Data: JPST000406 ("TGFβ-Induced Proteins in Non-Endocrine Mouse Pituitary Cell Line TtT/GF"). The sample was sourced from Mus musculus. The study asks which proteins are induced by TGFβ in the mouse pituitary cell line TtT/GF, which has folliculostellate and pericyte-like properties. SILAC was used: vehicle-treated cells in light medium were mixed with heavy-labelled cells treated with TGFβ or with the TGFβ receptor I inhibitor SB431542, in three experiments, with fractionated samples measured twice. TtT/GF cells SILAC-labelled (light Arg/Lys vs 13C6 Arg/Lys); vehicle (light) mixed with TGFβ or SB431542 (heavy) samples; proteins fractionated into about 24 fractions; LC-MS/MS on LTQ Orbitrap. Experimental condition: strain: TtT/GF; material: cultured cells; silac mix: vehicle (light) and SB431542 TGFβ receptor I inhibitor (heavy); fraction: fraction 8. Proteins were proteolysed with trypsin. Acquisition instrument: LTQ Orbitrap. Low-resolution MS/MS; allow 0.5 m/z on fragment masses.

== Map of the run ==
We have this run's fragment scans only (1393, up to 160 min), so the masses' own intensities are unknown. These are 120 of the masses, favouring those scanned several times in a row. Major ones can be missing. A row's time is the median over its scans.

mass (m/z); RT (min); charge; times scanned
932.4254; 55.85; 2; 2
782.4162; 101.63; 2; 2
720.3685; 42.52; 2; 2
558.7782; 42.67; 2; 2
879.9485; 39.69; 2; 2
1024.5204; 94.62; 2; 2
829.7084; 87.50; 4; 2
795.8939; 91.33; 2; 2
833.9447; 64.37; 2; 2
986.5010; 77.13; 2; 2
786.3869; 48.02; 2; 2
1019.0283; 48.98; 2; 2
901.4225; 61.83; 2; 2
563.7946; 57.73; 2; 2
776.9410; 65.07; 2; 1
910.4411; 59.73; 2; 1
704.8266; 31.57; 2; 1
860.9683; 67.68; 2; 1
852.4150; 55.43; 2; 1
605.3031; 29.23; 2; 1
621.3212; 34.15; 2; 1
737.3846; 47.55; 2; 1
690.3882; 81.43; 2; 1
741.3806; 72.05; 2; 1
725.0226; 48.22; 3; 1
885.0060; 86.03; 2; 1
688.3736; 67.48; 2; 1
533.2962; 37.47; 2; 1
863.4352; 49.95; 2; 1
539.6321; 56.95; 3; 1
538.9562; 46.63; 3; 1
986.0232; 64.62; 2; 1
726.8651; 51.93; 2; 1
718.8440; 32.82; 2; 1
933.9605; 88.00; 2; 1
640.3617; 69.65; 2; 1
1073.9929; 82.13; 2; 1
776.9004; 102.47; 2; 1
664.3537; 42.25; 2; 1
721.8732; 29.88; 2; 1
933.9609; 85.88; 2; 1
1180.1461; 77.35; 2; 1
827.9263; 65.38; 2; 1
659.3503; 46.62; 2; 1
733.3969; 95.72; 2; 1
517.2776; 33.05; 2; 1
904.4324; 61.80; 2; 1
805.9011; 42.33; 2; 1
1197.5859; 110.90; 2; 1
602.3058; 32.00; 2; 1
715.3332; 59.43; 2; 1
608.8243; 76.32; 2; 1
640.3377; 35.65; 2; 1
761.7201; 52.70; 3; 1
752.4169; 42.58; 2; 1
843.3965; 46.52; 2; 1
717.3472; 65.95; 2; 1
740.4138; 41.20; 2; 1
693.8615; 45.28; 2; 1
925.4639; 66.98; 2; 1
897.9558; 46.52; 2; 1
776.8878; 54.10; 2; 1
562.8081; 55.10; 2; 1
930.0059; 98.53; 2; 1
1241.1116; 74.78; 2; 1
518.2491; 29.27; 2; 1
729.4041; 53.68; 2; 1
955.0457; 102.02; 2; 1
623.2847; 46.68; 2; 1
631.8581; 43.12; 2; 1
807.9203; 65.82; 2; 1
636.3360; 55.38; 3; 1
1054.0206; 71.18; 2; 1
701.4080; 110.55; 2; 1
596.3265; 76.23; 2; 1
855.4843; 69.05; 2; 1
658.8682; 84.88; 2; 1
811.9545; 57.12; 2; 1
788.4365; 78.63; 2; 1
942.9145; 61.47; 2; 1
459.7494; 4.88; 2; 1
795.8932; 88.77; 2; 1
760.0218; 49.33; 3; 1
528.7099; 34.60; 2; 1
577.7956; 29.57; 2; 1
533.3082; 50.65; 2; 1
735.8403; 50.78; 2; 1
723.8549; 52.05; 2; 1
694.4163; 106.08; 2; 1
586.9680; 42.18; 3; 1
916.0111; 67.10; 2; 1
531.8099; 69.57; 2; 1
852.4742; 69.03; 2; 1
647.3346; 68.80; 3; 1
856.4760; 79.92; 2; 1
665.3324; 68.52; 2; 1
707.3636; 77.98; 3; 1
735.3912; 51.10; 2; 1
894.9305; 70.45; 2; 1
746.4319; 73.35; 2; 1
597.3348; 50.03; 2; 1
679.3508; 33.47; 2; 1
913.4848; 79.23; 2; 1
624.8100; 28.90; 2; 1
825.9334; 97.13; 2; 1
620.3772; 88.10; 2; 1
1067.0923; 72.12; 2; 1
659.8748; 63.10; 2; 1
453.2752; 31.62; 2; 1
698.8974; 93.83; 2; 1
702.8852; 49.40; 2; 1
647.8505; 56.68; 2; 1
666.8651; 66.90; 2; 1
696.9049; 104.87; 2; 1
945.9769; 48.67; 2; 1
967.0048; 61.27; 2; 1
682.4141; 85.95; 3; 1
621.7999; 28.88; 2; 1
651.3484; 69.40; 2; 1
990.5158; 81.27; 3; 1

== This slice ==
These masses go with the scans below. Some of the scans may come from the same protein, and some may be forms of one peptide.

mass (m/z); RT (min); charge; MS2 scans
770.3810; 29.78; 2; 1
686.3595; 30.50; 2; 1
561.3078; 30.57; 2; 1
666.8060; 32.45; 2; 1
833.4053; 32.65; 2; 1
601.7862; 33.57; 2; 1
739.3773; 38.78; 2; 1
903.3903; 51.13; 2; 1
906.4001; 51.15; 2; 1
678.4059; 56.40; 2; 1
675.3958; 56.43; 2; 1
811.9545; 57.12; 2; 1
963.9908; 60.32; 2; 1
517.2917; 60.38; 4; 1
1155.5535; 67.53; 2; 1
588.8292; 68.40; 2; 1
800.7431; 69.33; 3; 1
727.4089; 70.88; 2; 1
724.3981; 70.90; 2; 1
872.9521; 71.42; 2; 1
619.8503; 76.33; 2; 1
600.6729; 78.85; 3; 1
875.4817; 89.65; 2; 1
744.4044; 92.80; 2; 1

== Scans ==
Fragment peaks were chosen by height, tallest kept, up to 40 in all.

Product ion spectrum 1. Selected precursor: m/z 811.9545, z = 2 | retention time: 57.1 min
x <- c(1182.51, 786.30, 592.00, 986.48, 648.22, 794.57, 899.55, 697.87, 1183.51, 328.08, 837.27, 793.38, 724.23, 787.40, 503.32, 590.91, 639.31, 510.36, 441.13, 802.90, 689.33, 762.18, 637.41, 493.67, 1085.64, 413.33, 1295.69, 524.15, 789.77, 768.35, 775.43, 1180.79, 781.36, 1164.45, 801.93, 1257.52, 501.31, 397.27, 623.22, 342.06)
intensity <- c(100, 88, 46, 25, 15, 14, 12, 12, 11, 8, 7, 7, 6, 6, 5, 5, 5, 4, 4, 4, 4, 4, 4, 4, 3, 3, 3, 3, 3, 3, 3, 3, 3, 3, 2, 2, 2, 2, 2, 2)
Identified fragments: y4 503.32, y6 +GE 689.33, y7 +P 786.30, y8 +L 899.55, y9 +S 986.48, y9²⁺ 493.67, y10 +V 1085.64, y11 +P 1182.51, y11²⁺ 592.00, y12 +L 1295.69, y12²⁺ 648.22, y13²⁺ +V 697.87, b3 +VEV 328.08, b4 +L 441.13, b6 +PV 637.41, b7 +S 724.23, b8 +L 837.27, b12 1257.52, y7-H2O 768.35, y11-H2O 1164.45, a4 413.33, a5 510.36, p-H2O²⁺ 802.90, y7+i 787.40, y11+i 1183.51
Best hit: VEVLPVSLPGEHGQR(+6.02) (99%)
Protein: Fibronectin (Fn1, P11276)

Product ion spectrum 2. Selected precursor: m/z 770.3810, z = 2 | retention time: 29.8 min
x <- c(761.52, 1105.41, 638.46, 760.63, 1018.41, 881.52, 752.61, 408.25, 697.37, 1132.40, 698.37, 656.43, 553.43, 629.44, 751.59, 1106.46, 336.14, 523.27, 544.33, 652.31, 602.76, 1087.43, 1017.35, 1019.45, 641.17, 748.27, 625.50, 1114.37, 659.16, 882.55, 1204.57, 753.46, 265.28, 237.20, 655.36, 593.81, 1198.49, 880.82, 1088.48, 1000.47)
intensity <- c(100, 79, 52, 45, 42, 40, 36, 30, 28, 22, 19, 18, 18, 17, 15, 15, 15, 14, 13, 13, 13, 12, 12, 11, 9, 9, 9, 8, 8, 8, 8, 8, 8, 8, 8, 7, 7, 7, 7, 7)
Identified fragments: y3 +LNR(+6.02) 408.25, y4 +D 523.27, y5 +E 652.31, y7 +TQ 881.52, y8 +H 1018.41, y9 +S 1105.41, y9²⁺ 553.43, y10 +V 1204.57, y10²⁺ 602.76, y11²⁺ +A 638.46, b2 +TY 265.28, b3 +A 336.14, b6 +VSH 659.16, b9 +TQE 1017.35, b10 +D 1132.40, y9-H2O 1087.43, y9-H2O²⁺ 544.33, y10-H2O²⁺ 593.81, y11-H2O²⁺ 629.44, b6-H2O 641.17, b10-H2O 1114.37, a2 237.20, p-H2O²⁺ 761.52, y7+i 882.55, y8+i 1019.45, y9+i 1106.46
Best hit: TYAVSHTQEDLNR(+6.02) (99%)
Protein: UDP-glucuronosyltransferase 1A7 (Ugt1a7, Q6ZQM8)

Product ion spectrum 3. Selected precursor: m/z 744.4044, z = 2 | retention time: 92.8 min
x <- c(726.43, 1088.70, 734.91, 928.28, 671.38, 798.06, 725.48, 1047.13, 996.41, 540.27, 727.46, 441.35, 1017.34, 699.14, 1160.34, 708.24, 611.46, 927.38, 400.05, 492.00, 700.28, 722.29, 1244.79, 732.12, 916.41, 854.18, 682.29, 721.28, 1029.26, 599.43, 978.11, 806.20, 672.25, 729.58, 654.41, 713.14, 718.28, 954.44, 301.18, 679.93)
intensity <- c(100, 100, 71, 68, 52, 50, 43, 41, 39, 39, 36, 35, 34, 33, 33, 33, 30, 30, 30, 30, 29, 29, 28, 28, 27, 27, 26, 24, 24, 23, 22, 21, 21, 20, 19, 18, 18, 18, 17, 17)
Identified fragments: y3 +LFR(+6.02) 441.35, y4 +V 540.27, y5 +A 611.46, y6 +A 682.29, y8 +YA 916.41, y9 +T 1017.34, y10 +A 1088.70, y12 +GV 1244.79, b3 +NEG 301.18, b4 +V 400.05, b8 806.20, b12 1160.34, b7-NH3 718.28, b11-H2O 1029.26
Best hit: NEGVATYAAAVLFR(+6.02) (99%)
Protein: Catenin beta-1 (Ctnnb1, Q02248)

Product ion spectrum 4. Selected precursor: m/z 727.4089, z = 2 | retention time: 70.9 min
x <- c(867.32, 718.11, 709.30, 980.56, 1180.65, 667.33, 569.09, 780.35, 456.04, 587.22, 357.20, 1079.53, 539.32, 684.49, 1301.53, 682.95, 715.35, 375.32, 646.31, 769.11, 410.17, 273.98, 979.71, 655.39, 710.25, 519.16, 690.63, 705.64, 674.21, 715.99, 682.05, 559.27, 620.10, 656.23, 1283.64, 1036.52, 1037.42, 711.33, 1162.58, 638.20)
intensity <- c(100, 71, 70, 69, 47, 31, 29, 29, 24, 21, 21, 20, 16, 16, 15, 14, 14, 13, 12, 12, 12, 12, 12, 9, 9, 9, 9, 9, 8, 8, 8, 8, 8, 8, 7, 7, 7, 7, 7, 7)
Identified fragments: y4 410.17, y5 +E 539.32, y6 +Q 667.33, y7 +L 780.35, y8 +S 867.32, y9 +L 980.56, y10 +V 1079.53, y11 +T 1180.65, b2 +C(+57.02)L 273.98, b3 +T 375.32, b5 +VL 587.22, b6 +S 674.21, b12 1301.53, y11-H2O 1162.58, y12-H2O²⁺ 638.20, b3-H2O 357.20, b4-H2O 456.04, b5-H2O 569.09, b12-H2O 1283.64, a5 559.27, a6 646.31, p-H2O²⁺ 718.11
Best hit: C(+57.02)LTVLSLQESGLK(+6.02) (99%)
Protein: Filamin-B (Flnb, Q80X90)

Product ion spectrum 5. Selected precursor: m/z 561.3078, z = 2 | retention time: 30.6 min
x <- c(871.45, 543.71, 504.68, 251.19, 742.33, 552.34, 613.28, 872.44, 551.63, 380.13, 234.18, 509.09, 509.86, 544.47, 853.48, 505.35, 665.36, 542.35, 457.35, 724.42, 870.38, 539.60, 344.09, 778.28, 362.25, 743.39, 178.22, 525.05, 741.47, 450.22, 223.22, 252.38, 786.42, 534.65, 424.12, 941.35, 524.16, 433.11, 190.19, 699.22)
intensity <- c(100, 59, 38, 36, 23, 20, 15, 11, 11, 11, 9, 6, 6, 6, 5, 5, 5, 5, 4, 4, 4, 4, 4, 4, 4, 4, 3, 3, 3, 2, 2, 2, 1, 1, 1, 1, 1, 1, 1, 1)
Identified fragments: y2 +YR(+6.02) 344.09, y3 +I 457.35, y5 +GV 613.28, y6 +E 742.33, y7 +E 871.45, y8²⁺ +H 504.68, b2 +LH 251.19, b3 +E 380.13, b4 +E 509.09, b6 +GV 665.36, b7 +I 778.28, b8 +Y 941.35, y6-H2O 724.42, y7-H2O 853.48, b3-H2O 362.25, a2 223.22, p-H2O²⁺ 552.34, y6+i 743.39, y7+i 872.44
Best hit: LHEEGVIYR(+6.02) (99%)
Protein: Valine--tRNA ligase (Vars1, Q9Z1Q9)

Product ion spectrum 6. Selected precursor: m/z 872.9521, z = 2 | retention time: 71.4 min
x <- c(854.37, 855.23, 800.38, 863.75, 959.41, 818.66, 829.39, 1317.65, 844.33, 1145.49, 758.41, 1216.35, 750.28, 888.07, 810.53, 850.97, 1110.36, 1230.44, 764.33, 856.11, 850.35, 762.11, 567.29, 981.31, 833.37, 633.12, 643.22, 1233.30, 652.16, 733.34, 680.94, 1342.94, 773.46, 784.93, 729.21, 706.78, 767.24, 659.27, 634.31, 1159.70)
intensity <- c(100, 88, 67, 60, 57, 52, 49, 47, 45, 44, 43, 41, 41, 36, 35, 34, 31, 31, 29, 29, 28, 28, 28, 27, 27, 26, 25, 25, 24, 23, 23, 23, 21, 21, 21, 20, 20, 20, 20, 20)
Identified fragments: -
Best hit: no peptide assigned

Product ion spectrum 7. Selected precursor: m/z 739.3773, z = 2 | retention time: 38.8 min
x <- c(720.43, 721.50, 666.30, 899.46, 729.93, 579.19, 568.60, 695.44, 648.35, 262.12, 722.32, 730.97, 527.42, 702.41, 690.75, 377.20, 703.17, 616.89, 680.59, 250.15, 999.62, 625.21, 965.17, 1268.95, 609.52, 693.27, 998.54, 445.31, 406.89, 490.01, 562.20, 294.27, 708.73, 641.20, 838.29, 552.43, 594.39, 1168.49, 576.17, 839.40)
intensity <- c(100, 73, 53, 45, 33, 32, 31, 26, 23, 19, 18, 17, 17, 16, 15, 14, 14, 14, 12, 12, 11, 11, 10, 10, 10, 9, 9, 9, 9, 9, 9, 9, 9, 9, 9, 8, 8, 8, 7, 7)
Identified fragments: y5 527.42, y8 +C(+57.02)VI 899.46, y9 +V 998.54, y10²⁺ +H 568.60, b5 579.19, b7 +C(+57.02)V 838.29, y3-NH3 294.27, b5-NH3 562.20, p-H2O²⁺ 729.93
Best hit: DLNHVC(+57.02)VISETGK(+6.02) (99%)
Protein: Hypoxanthine-guanine phosphoribosyltransferase (Hprt1, P00493)

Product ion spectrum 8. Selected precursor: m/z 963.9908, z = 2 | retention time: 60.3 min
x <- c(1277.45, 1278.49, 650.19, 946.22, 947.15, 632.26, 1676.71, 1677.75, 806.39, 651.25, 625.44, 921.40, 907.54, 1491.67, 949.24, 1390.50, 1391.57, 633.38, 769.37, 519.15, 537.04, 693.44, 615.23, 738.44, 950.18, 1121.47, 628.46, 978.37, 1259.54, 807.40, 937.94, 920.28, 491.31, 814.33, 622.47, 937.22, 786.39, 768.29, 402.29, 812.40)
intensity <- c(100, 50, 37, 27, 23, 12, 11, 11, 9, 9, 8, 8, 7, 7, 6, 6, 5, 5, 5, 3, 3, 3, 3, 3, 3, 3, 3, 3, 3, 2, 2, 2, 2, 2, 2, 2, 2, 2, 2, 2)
Identified fragments: y5 693.44, y6 +I 806.39, y7 +D 921.40, y11 1277.45, y12 +I 1390.50, y13 +T 1491.67, y15 +GQ 1676.71, y16²⁺ +H 907.54, b5 537.04, b6 +I 650.19, b9 +PSD 949.24, b11 +GD 1121.47, y11-H2O 1259.54, b5-H2O 519.15, b6-H2O 632.26, b6+i 651.25, y6+i 807.40, b9+i 950.18, y11+i 1278.49, y12+i 1391.57, y15+i 1677.75
Best hit: IHGQTIPSDGDIFTYTR(+6.02) (99%)
Protein: Aldehyde dehydrogenase 1A1 (Aldh1a1, P24549)

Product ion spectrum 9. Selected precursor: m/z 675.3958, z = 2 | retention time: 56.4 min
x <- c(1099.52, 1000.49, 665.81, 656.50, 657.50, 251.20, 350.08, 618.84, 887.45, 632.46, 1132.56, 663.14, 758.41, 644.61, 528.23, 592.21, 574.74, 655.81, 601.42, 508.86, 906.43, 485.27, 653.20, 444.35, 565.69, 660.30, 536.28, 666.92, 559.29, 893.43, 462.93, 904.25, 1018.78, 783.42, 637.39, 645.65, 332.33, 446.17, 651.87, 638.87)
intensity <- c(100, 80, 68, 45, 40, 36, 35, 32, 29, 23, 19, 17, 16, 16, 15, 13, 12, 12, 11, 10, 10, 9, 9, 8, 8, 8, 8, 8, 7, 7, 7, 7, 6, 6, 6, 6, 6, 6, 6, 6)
Identified fragments: y5 559.29, y7 +AQ 758.41, y8 +E 887.45, y9 +L 1000.49, y10 +V 1099.52, y11²⁺ +H 618.84, b2 +IH 251.20, b3 +V 350.08, b5 +LE 592.21, b8 +AQD 906.43, b10 +LI 1132.56, b4-NH3 446.17, y4 or y8²⁺ 444.35
Best hit: IHVLEAQDLIAK (99%)
Protein: Extended synaptotagmin-1 (Esyt1, Q3U7R1)

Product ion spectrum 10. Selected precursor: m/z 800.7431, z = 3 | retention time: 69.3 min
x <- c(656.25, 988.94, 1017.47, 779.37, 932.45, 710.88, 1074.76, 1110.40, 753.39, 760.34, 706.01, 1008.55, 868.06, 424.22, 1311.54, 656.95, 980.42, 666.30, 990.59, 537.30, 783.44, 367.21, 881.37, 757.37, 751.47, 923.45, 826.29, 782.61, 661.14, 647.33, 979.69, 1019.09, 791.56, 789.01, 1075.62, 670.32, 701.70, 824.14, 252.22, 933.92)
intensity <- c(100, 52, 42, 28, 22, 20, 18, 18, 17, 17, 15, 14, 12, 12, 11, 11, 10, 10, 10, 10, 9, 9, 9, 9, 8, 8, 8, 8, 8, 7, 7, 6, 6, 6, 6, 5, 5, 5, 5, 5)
Identified fragments: y2 +AR(+6.02) 252.22, y3 +D 367.21, y4 +G 424.22, y5 +I 537.30, y6 +E 666.30, y7 +S 753.39, y8 +Q 881.37, y9 +V 980.42, b10 990.59, b13²⁺ +SIM 661.14, b14²⁺ +V 710.88, b15²⁺ +V 760.34, b17²⁺ +QS 868.06, b18²⁺ +E 932.45, b19²⁺ +I 988.94, b20²⁺ +G 1017.47, b22²⁺ +DA 1110.40, b14-H2O²⁺ 701.70, b15-H2O²⁺ 751.47, b18-H2O²⁺ 923.45, b20-H2O²⁺ 1008.55, y13²⁺ or y20³⁺ 706.01
Best hit: NGNHVANSPVSIMVVQSEIGDAR(+6.02) (99%)
Protein: Filamin-B (Flnb, Q80X90)

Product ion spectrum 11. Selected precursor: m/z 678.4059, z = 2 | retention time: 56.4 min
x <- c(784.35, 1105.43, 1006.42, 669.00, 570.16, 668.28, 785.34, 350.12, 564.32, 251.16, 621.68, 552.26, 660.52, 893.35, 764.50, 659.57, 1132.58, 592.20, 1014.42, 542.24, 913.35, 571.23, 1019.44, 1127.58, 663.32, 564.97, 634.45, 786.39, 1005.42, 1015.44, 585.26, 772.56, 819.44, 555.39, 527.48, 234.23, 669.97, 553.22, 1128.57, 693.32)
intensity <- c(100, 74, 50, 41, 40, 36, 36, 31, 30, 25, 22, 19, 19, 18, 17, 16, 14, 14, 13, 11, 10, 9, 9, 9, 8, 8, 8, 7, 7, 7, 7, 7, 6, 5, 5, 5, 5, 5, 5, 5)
Relative to scan 9, the neutral mass is about 6.02 Da heavier. The peaks in common include scan 9's b2, b3, b5 and b10. Shifted by that mass, divided by the ion's charge: scan 9's y7 to 764.50, y8 to 893.35, y9 to 1006.42, y10 to 1105.43, y11²⁺ to 621.68.
Identified fragments: y6 693.32, y7 +A 764.50, y8 +E 893.35, y9 +L 1006.42, y10 +V 1105.43, y11²⁺ +H 621.68, b2 +IH 251.16, b3 +V 350.12, b5 +LE 592.20, b6 +A 663.32, b9 +QDL 1019.44, b10 +I 1132.58, a5 564.32, p-H2O²⁺ 669.00
Best hit: IHVLEAQDLIAK(+6.02) (99%)
Protein: Extended synaptotagmin-1 (Esyt1, Q3U7R1)

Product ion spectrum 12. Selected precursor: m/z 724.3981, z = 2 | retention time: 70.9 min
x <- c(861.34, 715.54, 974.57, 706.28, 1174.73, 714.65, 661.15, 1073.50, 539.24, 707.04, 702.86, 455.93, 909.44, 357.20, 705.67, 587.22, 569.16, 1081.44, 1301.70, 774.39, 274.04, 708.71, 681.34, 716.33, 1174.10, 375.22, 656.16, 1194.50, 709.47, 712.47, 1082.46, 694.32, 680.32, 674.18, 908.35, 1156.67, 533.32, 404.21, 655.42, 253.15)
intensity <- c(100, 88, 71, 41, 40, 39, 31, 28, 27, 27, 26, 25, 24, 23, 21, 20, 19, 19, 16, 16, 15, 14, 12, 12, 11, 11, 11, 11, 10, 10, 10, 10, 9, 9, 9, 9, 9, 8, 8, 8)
Compared with scan 4, the neutral mass is about 6.02 Da lighter. The peaks in common include that scan's b2, b3, b5, b6 and b12. Moved by the same mass: scan 4's y4 to 404.21, y5 to 533.32, y6 to 661.15, y7 to 774.39, y8 to 861.34.
Identified fragments: y4 404.21, y5 +E 533.32, y6 +Q 661.15, y7 +L 774.39, y8 +S 861.34, y9 +L 974.57, y10 +V 1073.50, y11 +T 1174.73, b2 +C(+57.02)L 274.04, b3 +T 375.22, b5 +VL 587.22, b6 +S 674.18, b12 1301.70, y11-H2O 1156.67, b3-H2O 357.20, b5-H2O 569.16, b6-H2O 656.16, p-H2O²⁺ 715.54
Best hit: C(+57.02)LTVLSLQESGLK (99%)
Protein: Filamin-B (Flnb, Q80X90)

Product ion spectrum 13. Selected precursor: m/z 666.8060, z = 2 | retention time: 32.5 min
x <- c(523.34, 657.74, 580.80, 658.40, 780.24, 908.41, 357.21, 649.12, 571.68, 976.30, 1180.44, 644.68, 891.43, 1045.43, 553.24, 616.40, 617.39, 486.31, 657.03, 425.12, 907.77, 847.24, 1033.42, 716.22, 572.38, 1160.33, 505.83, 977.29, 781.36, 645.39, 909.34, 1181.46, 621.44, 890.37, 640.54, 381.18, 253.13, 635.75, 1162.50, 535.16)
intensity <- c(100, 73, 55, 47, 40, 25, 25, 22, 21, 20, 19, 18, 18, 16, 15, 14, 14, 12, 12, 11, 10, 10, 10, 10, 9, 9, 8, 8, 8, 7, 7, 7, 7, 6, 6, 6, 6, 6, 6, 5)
Identified fragments: y3 +GFK(+6.02) 357.21, y4 +E 486.31, y6 +YM 780.24, y7 +Q 908.41, y8 +H 1045.43, y8²⁺ 523.34, y9 +D 1160.33, y9²⁺ 580.80, y10²⁺ +A 616.40, b4 425.12, b5 +Q 553.24, b6 +Y 716.22, b7 +M 847.24, b8 +E 976.30, b9 +G 1033.42, b10 +F 1180.44, y7-H2O 890.37, y7-NH3 891.43, y9-H2O²⁺ 571.68, b5-H2O 535.16, b10-H2O 1162.50, p-H2O²⁺ 657.74, y6+i 781.36, y7+i 909.34, b8+i 977.29, b10+i 1181.46
Best hit: TADHQYMEGFK(+6.02) (99%)
Protein: Hsp90 co-chaperone Cdc37 (Cdc37, Q61081)

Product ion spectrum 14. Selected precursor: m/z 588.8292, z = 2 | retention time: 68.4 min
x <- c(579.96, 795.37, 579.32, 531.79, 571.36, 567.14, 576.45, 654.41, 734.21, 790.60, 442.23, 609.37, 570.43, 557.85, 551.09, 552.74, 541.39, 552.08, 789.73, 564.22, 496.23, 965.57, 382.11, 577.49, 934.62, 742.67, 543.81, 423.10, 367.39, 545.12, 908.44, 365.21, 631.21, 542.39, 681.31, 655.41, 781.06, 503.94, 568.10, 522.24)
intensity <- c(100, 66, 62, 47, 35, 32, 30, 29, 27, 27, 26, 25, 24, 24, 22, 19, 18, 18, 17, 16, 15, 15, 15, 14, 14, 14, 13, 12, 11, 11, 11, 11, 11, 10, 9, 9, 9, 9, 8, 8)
Identified fragments: y4 496.23, y5 +L 609.37, y6 +W 795.37, y7 +L 908.44, y8 +G 965.57, y9²⁺ +P 531.79, b4 382.11, b6 +WL 681.31, b4-NH3 365.21, p-H2O²⁺ 579.96
Best hit: NPGLWLESVR(+6.02) (99%)
Protein: Pre-mRNA-processing factor 6 (Prpf6, Q91YR7)

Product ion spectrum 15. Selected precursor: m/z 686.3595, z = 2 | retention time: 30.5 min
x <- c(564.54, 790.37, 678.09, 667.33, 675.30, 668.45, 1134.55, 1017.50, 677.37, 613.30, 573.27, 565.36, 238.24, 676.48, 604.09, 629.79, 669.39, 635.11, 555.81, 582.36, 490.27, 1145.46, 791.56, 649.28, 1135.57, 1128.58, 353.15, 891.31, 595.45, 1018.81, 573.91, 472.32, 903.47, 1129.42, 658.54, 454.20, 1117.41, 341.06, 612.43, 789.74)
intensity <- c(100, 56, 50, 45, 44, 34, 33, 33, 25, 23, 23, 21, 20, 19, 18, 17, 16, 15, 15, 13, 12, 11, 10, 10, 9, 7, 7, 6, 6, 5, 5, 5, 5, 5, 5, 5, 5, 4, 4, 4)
Identified fragments: y2 +GR(+6.02) 238.24, y3 +D 353.15, y4 +H 490.27, y6 +AN 675.30, y7 +D 790.37, y8 +L 903.47, y9 +N 1017.50, y10 +Q 1145.46, y10²⁺ 573.27, y11²⁺ +I 629.79, b5 582.36, b10 1134.55, y4-H2O 472.32, y10-NH3 1128.58, b10-NH3 1117.41, p-H2O²⁺ 677.37, y6+i 676.48, y7+i 791.56, y10-NH3+i 1129.42, b10+i 1135.57
Best hit: LIQNLDANHDGR(+6.02) (99%)
Protein: Protein S100-A16 (S100a16, Q9D708)

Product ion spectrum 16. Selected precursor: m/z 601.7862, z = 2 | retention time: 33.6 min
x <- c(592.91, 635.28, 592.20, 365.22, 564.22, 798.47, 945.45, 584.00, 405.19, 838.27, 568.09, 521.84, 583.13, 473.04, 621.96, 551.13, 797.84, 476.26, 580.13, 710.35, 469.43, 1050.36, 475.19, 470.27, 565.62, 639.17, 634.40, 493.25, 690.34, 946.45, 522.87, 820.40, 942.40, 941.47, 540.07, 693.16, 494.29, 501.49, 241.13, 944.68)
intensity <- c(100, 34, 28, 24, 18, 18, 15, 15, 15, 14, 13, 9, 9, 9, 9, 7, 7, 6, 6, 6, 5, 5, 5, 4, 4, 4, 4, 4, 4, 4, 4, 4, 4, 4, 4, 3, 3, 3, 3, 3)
Identified fragments: y3 +PDK(+6.02) 365.22, y4 +Q 493.25, y5 +A 564.22, y6 +A 635.28, y7 +Y 798.47, y8 +F 945.45, y8²⁺ 473.04, y9²⁺ +P 521.84, b3 +C(+57.02)PF 405.19, b4 +Y 568.09, b5 +A 639.17, b6 +A 710.35, b7 +Q 838.27, b9 +PD 1050.36, y4-H2O 475.19, y4-NH3 476.26, b7-H2O 820.40, a4 540.07, p-H2O²⁺ 592.91, y8+i 946.45
Best hit: C(+57.02)PFYAAQPDK(+6.02) (99%)
Protein: Heme oxygenase 2 (Hmox2, O70252)

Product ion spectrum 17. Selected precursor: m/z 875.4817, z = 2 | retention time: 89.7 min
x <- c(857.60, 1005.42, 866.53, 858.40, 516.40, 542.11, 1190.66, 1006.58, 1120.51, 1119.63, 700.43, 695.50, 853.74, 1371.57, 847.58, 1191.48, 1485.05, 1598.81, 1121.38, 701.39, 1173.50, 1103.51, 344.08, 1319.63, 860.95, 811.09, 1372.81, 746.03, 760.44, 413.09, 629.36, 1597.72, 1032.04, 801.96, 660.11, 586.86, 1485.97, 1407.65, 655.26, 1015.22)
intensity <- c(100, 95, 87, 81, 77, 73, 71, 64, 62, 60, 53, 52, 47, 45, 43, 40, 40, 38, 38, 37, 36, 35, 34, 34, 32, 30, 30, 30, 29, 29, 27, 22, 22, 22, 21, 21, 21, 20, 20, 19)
Identified fragments: -
Best hit: not identified

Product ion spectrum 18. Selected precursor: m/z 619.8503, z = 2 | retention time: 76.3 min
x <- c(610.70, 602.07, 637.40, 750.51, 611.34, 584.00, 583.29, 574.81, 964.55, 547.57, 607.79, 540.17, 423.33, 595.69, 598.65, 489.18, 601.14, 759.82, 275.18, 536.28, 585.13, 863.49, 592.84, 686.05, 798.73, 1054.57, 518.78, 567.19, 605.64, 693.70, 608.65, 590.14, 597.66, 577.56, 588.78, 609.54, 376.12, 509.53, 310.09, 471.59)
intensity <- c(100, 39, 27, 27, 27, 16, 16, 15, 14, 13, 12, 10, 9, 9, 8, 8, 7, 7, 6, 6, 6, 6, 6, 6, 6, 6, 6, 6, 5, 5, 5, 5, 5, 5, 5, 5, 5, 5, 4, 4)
Identified fragments: y2 +ER(+6.02) 310.09, y3 +I 423.33, y4 +L 536.28, y5 +T 637.40, y6 +I 750.51, y7 +L 863.49, y8 +T 964.55, y9²⁺ +N 540.17, b2 +C(+57.02)N 275.18, b3 +T 376.12, b4 +L 489.18, b5 +I 602.07, p-H2O²⁺ 610.70
Best hit: C(+57.02)NTLITLIER(+6.02) (99%)
Protein: SWI/SNF-related matrix-associated actin-dependent regulator of chromatin subfamily A member 5 (Smarca5, Q91ZW3)

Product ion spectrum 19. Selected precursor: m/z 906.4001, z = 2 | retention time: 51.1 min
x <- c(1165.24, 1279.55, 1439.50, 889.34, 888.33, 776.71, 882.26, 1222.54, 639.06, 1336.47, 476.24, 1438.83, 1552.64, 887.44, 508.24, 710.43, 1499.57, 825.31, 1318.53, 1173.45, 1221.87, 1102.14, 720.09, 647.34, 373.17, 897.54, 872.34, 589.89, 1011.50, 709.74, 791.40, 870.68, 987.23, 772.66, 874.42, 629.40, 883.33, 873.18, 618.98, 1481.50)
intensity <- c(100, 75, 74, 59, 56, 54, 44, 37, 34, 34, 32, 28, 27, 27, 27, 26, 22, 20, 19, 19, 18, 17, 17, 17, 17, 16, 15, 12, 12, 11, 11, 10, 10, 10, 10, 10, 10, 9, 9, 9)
Identified fragments: y3 +YC(+57.02)K(+6.02) 476.24, y4 +Y 639.06, y5 +A 710.43, y6 +D 825.31, y8 +VS 1011.50, y11 +GPG 1222.54, y12 +G 1279.55, y13 +C(+57.02) 1439.50, y14 +I 1552.64, y14²⁺ 776.71, b3 +C(+57.02)VI 373.17, b6 +C(+57.02)GG 647.34, b12 1173.45, b13 +Y 1336.47, b14 +Y 1499.57, b9-H2O 882.26, b13-H2O 1318.53, b14-H2O 1481.50, a9 872.34, p-H2O²⁺ 897.54, b9-H2O+i 883.33
Best hit: C(+57.02)VIC(+57.02)GGPGVSDAYYC(+57.02)K(+6.02) (99%)
Protein: PHD finger-like domain-containing protein 5A (Phf5a, P83870)

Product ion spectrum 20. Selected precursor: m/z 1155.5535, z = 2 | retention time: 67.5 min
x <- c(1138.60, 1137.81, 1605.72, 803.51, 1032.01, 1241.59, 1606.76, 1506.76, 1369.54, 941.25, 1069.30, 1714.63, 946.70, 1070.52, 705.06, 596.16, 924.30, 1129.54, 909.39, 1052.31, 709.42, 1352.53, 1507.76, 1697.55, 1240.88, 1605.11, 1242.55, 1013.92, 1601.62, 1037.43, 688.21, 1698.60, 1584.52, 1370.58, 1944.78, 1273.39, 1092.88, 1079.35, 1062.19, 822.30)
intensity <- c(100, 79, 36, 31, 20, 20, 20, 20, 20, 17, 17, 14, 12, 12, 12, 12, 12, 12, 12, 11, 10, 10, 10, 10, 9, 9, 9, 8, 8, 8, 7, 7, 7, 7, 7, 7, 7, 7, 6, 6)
Identified fragments: y5 596.16, y6 +L 709.42, y7 +L 822.30, y8 +S 909.39, y9 +Q 1037.43, y11 +GF 1241.59, y12 +Q 1369.54, y13 +H 1506.76, y14 +V 1605.72, y14²⁺ 803.51, y18²⁺ 946.70, y20²⁺ +GN 1032.01, b8 705.06, b10 +VH 941.25, b11 +Q 1069.30, b13 +GF 1273.39, b16 +QSL 1601.62, b17 +L 1714.63, b19 +TE 1944.78, b21²⁺ +VN 1079.35, y12-NH3 1352.53, b8-NH3 688.21, b10-NH3 924.30, b11-NH3 1052.31, b16-NH3 1584.52, b17-NH3 1697.55, y11+i 1242.55, y12+i 1370.58, y13+i 1507.76, y14+i 1606.76, b17-NH3+i 1698.60
Best hit: C(+57.02)SGNGGGDVHQGFQSLLTEVNK(+6.02) (99%)
Protein: Serpin B6 (Serpinb6, Q60854)

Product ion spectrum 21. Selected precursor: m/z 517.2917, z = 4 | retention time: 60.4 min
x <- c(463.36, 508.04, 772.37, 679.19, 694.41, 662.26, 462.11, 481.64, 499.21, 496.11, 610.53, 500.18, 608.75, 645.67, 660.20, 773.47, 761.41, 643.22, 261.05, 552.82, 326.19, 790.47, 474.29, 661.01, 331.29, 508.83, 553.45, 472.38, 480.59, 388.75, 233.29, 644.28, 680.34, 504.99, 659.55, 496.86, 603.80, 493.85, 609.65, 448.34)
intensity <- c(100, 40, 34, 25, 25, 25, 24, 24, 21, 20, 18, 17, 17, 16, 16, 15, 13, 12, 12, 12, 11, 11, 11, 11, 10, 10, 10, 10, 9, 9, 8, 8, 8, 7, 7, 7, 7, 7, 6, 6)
Identified fragments: y10²⁺ 552.82, y11²⁺ +D 610.53, y13²⁺ +PA 694.41, y13³⁺ 463.36, b6 679.19, b7²⁺ +P 388.75, b9²⁺ +AD 481.64, b6+i 680.34
Best hit: LEGHELPADLPPHLIPPSK(+6.02) (90%)
Protein: EH domain-containing protein 1 (Ehd1, Q9WVK4)

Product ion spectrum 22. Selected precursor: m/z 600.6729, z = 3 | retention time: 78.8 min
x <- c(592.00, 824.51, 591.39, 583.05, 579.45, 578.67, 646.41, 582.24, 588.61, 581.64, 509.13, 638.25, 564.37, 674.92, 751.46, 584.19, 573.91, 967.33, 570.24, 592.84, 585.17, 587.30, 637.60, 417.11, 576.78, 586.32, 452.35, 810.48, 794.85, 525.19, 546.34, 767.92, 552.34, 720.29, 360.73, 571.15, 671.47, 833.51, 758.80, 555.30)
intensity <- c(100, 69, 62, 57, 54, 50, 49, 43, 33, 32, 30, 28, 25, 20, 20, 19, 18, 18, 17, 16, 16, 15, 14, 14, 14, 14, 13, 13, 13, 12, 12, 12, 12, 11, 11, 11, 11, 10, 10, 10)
Identified fragments: y5 509.13, y6 +E 638.25, y7 +L 751.46, y9 +SE 967.33, b6 720.29, b6²⁺ 360.73, b7 +I 833.51, b7²⁺ 417.11, b9²⁺ +SE 525.19, b10²⁺ +L 582.24, b11²⁺ +E 646.41, b12²⁺ +G 674.92, b14²⁺ +SV 767.92, b15²⁺ +I 824.51, b14-H2O²⁺ 758.80, y4 or b8-NH3²⁺ 452.35
Best hit: LHNNQLISELEGSVIK(+6.02) (99%)
Protein: Cytospin-B (Specc1, Q5SXY1)

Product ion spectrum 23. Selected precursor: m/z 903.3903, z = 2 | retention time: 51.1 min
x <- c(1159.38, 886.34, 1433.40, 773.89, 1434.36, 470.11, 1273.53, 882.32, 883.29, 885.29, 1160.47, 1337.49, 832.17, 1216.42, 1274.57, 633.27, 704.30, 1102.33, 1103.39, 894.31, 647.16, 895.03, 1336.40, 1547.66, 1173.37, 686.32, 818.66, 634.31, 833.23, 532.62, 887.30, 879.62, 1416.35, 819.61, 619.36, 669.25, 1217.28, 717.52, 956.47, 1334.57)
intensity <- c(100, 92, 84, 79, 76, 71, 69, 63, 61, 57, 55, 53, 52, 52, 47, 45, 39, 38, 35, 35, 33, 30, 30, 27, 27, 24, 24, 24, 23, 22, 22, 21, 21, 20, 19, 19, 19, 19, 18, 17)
Compared with scan 19, the neutral mass is about 6.02 Da lighter. The peaks in common include scan 19's b6, b12 and b13. Shifted by that mass: that scan's y3 to 470.11, y4 to 633.27, y5 to 704.30, y11 to 1216.42, y12 to 1273.53.
Identified fragments: y3 +YC(+57.02)K 470.11, y4 +Y 633.27, y5 +A 704.30, y10 1159.38, y11 +G 1216.42, y12 +G 1273.53, y13 +C(+57.02) 1433.40, y13²⁺ 717.52, y14²⁺ +I 773.89, b6 647.16, b11 1102.33, b12 +A 1173.37, b13 +Y 1336.40, y5-H2O 686.32, b9-H2O 882.32, p-H2O²⁺ 894.31, y4+i 634.31, y10+i 1160.47, y11+i 1217.28, y12+i 1274.57, y13+i 1434.36
Best hit: C(+57.02)VIC(+57.02)GGPGVSDAYYC(+57.02)K (99%)
Protein: PHD finger-like domain-containing protein 5A (Phf5a, P83870)

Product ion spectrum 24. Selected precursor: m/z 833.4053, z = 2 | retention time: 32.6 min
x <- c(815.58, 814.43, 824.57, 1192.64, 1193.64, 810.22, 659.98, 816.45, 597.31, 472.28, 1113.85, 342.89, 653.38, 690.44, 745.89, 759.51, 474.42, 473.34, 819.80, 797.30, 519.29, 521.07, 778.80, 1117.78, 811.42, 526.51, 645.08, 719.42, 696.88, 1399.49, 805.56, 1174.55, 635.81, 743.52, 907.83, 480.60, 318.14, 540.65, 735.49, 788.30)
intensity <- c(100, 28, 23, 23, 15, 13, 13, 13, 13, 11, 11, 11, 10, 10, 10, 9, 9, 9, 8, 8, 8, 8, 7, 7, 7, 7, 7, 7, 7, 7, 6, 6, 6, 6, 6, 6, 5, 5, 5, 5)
Identified fragments: y6 690.44, y7 +D 805.56, y11 1192.64, y12²⁺ +L 653.38, b5 474.42, b15²⁺ 743.52, y10-H2O 1117.78, y11-H2O 1174.55, p-H2O²⁺ 824.57, y11+i 1193.64
Best hit: SAAMLGNSEDHTALSR(+6.02) (90%)
Protein: Sorting nexin-2 (Snx2, Q9CWK8)

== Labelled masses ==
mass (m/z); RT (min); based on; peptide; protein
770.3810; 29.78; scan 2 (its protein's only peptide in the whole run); TYAVSHTQEDLNR(+6.02); Ugt1a7 (rests on one peptide)
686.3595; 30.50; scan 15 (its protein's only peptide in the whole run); LIQNLDANHDGR(+6.02); S100a16 (rests on one peptide)
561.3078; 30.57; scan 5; LHEEGVIYR(+6.02); Vars1
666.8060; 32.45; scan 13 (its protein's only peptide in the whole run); TADHQYMEGFK(+6.02); Cdc37 (rests on one peptide)
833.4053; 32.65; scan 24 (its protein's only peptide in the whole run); SAAMLGNSEDHTALSR(+6.02); Snx2 (rests on one peptide)
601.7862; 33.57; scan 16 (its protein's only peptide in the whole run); C(+57.02)PFYAAQPDK(+6.02); Hmox2 (rests on one peptide)
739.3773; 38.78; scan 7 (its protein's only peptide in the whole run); DLNHVC(+57.02)VISETGK(+6.02); Hprt1 (rests on one peptide)
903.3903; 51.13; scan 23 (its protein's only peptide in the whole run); C(+57.02)VIC(+57.02)GGPGVSDAYYC(+57.02)K; Phf5a (rests on one peptide)
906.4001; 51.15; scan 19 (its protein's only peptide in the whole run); C(+57.02)VIC(+57.02)GGPGVSDAYYC(+57.02)K(+6.02); Phf5a (rests on one peptide)
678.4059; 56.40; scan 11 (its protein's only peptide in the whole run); IHVLEAQDLIAK(+6.02); Esyt1 (rests on one peptide)
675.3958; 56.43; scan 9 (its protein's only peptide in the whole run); IHVLEAQDLIAK; Esyt1 (rests on one peptide)
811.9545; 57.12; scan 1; VEVLPVSLPGEHGQR(+6.02); Fn1
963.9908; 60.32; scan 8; IHGQTIPSDGDIFTYTR(+6.02); Aldh1a1
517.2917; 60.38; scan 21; LEGHELPADLPPHLIPPSK(+6.02); Ehd1
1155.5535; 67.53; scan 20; C(+57.02)SGNGGGDVHQGFQSLLTEVNK(+6.02); Serpinb6
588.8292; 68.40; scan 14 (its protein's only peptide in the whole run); NPGLWLESVR(+6.02); Prpf6 (rests on one peptide)
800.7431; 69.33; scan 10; NGNHVANSPVSIMVVQSEIGDAR(+6.02); Flnb
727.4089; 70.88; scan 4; C(+57.02)LTVLSLQESGLK(+6.02); Flnb
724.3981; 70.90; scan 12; C(+57.02)LTVLSLQESGLK; Flnb
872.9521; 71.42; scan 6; no label; -
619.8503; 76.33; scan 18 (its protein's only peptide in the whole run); C(+57.02)NTLITLIER(+6.02); Smarca5 (rests on one peptide)
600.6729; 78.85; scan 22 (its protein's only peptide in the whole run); LHNNQLISELEGSVIK(+6.02); Specc1 (rests on one peptide)
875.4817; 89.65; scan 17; no label; -
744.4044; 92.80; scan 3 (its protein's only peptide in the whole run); NEGVATYAAAVLFR(+6.02); Ctnnb1 (rests on one peptide)

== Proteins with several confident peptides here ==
- Scans 4, 10 and 12: 2 peptides of Filamin-B (Flnb, Q80X90). These scans cover residues 1981-2003 and 2289-2301 of its 2602 residues.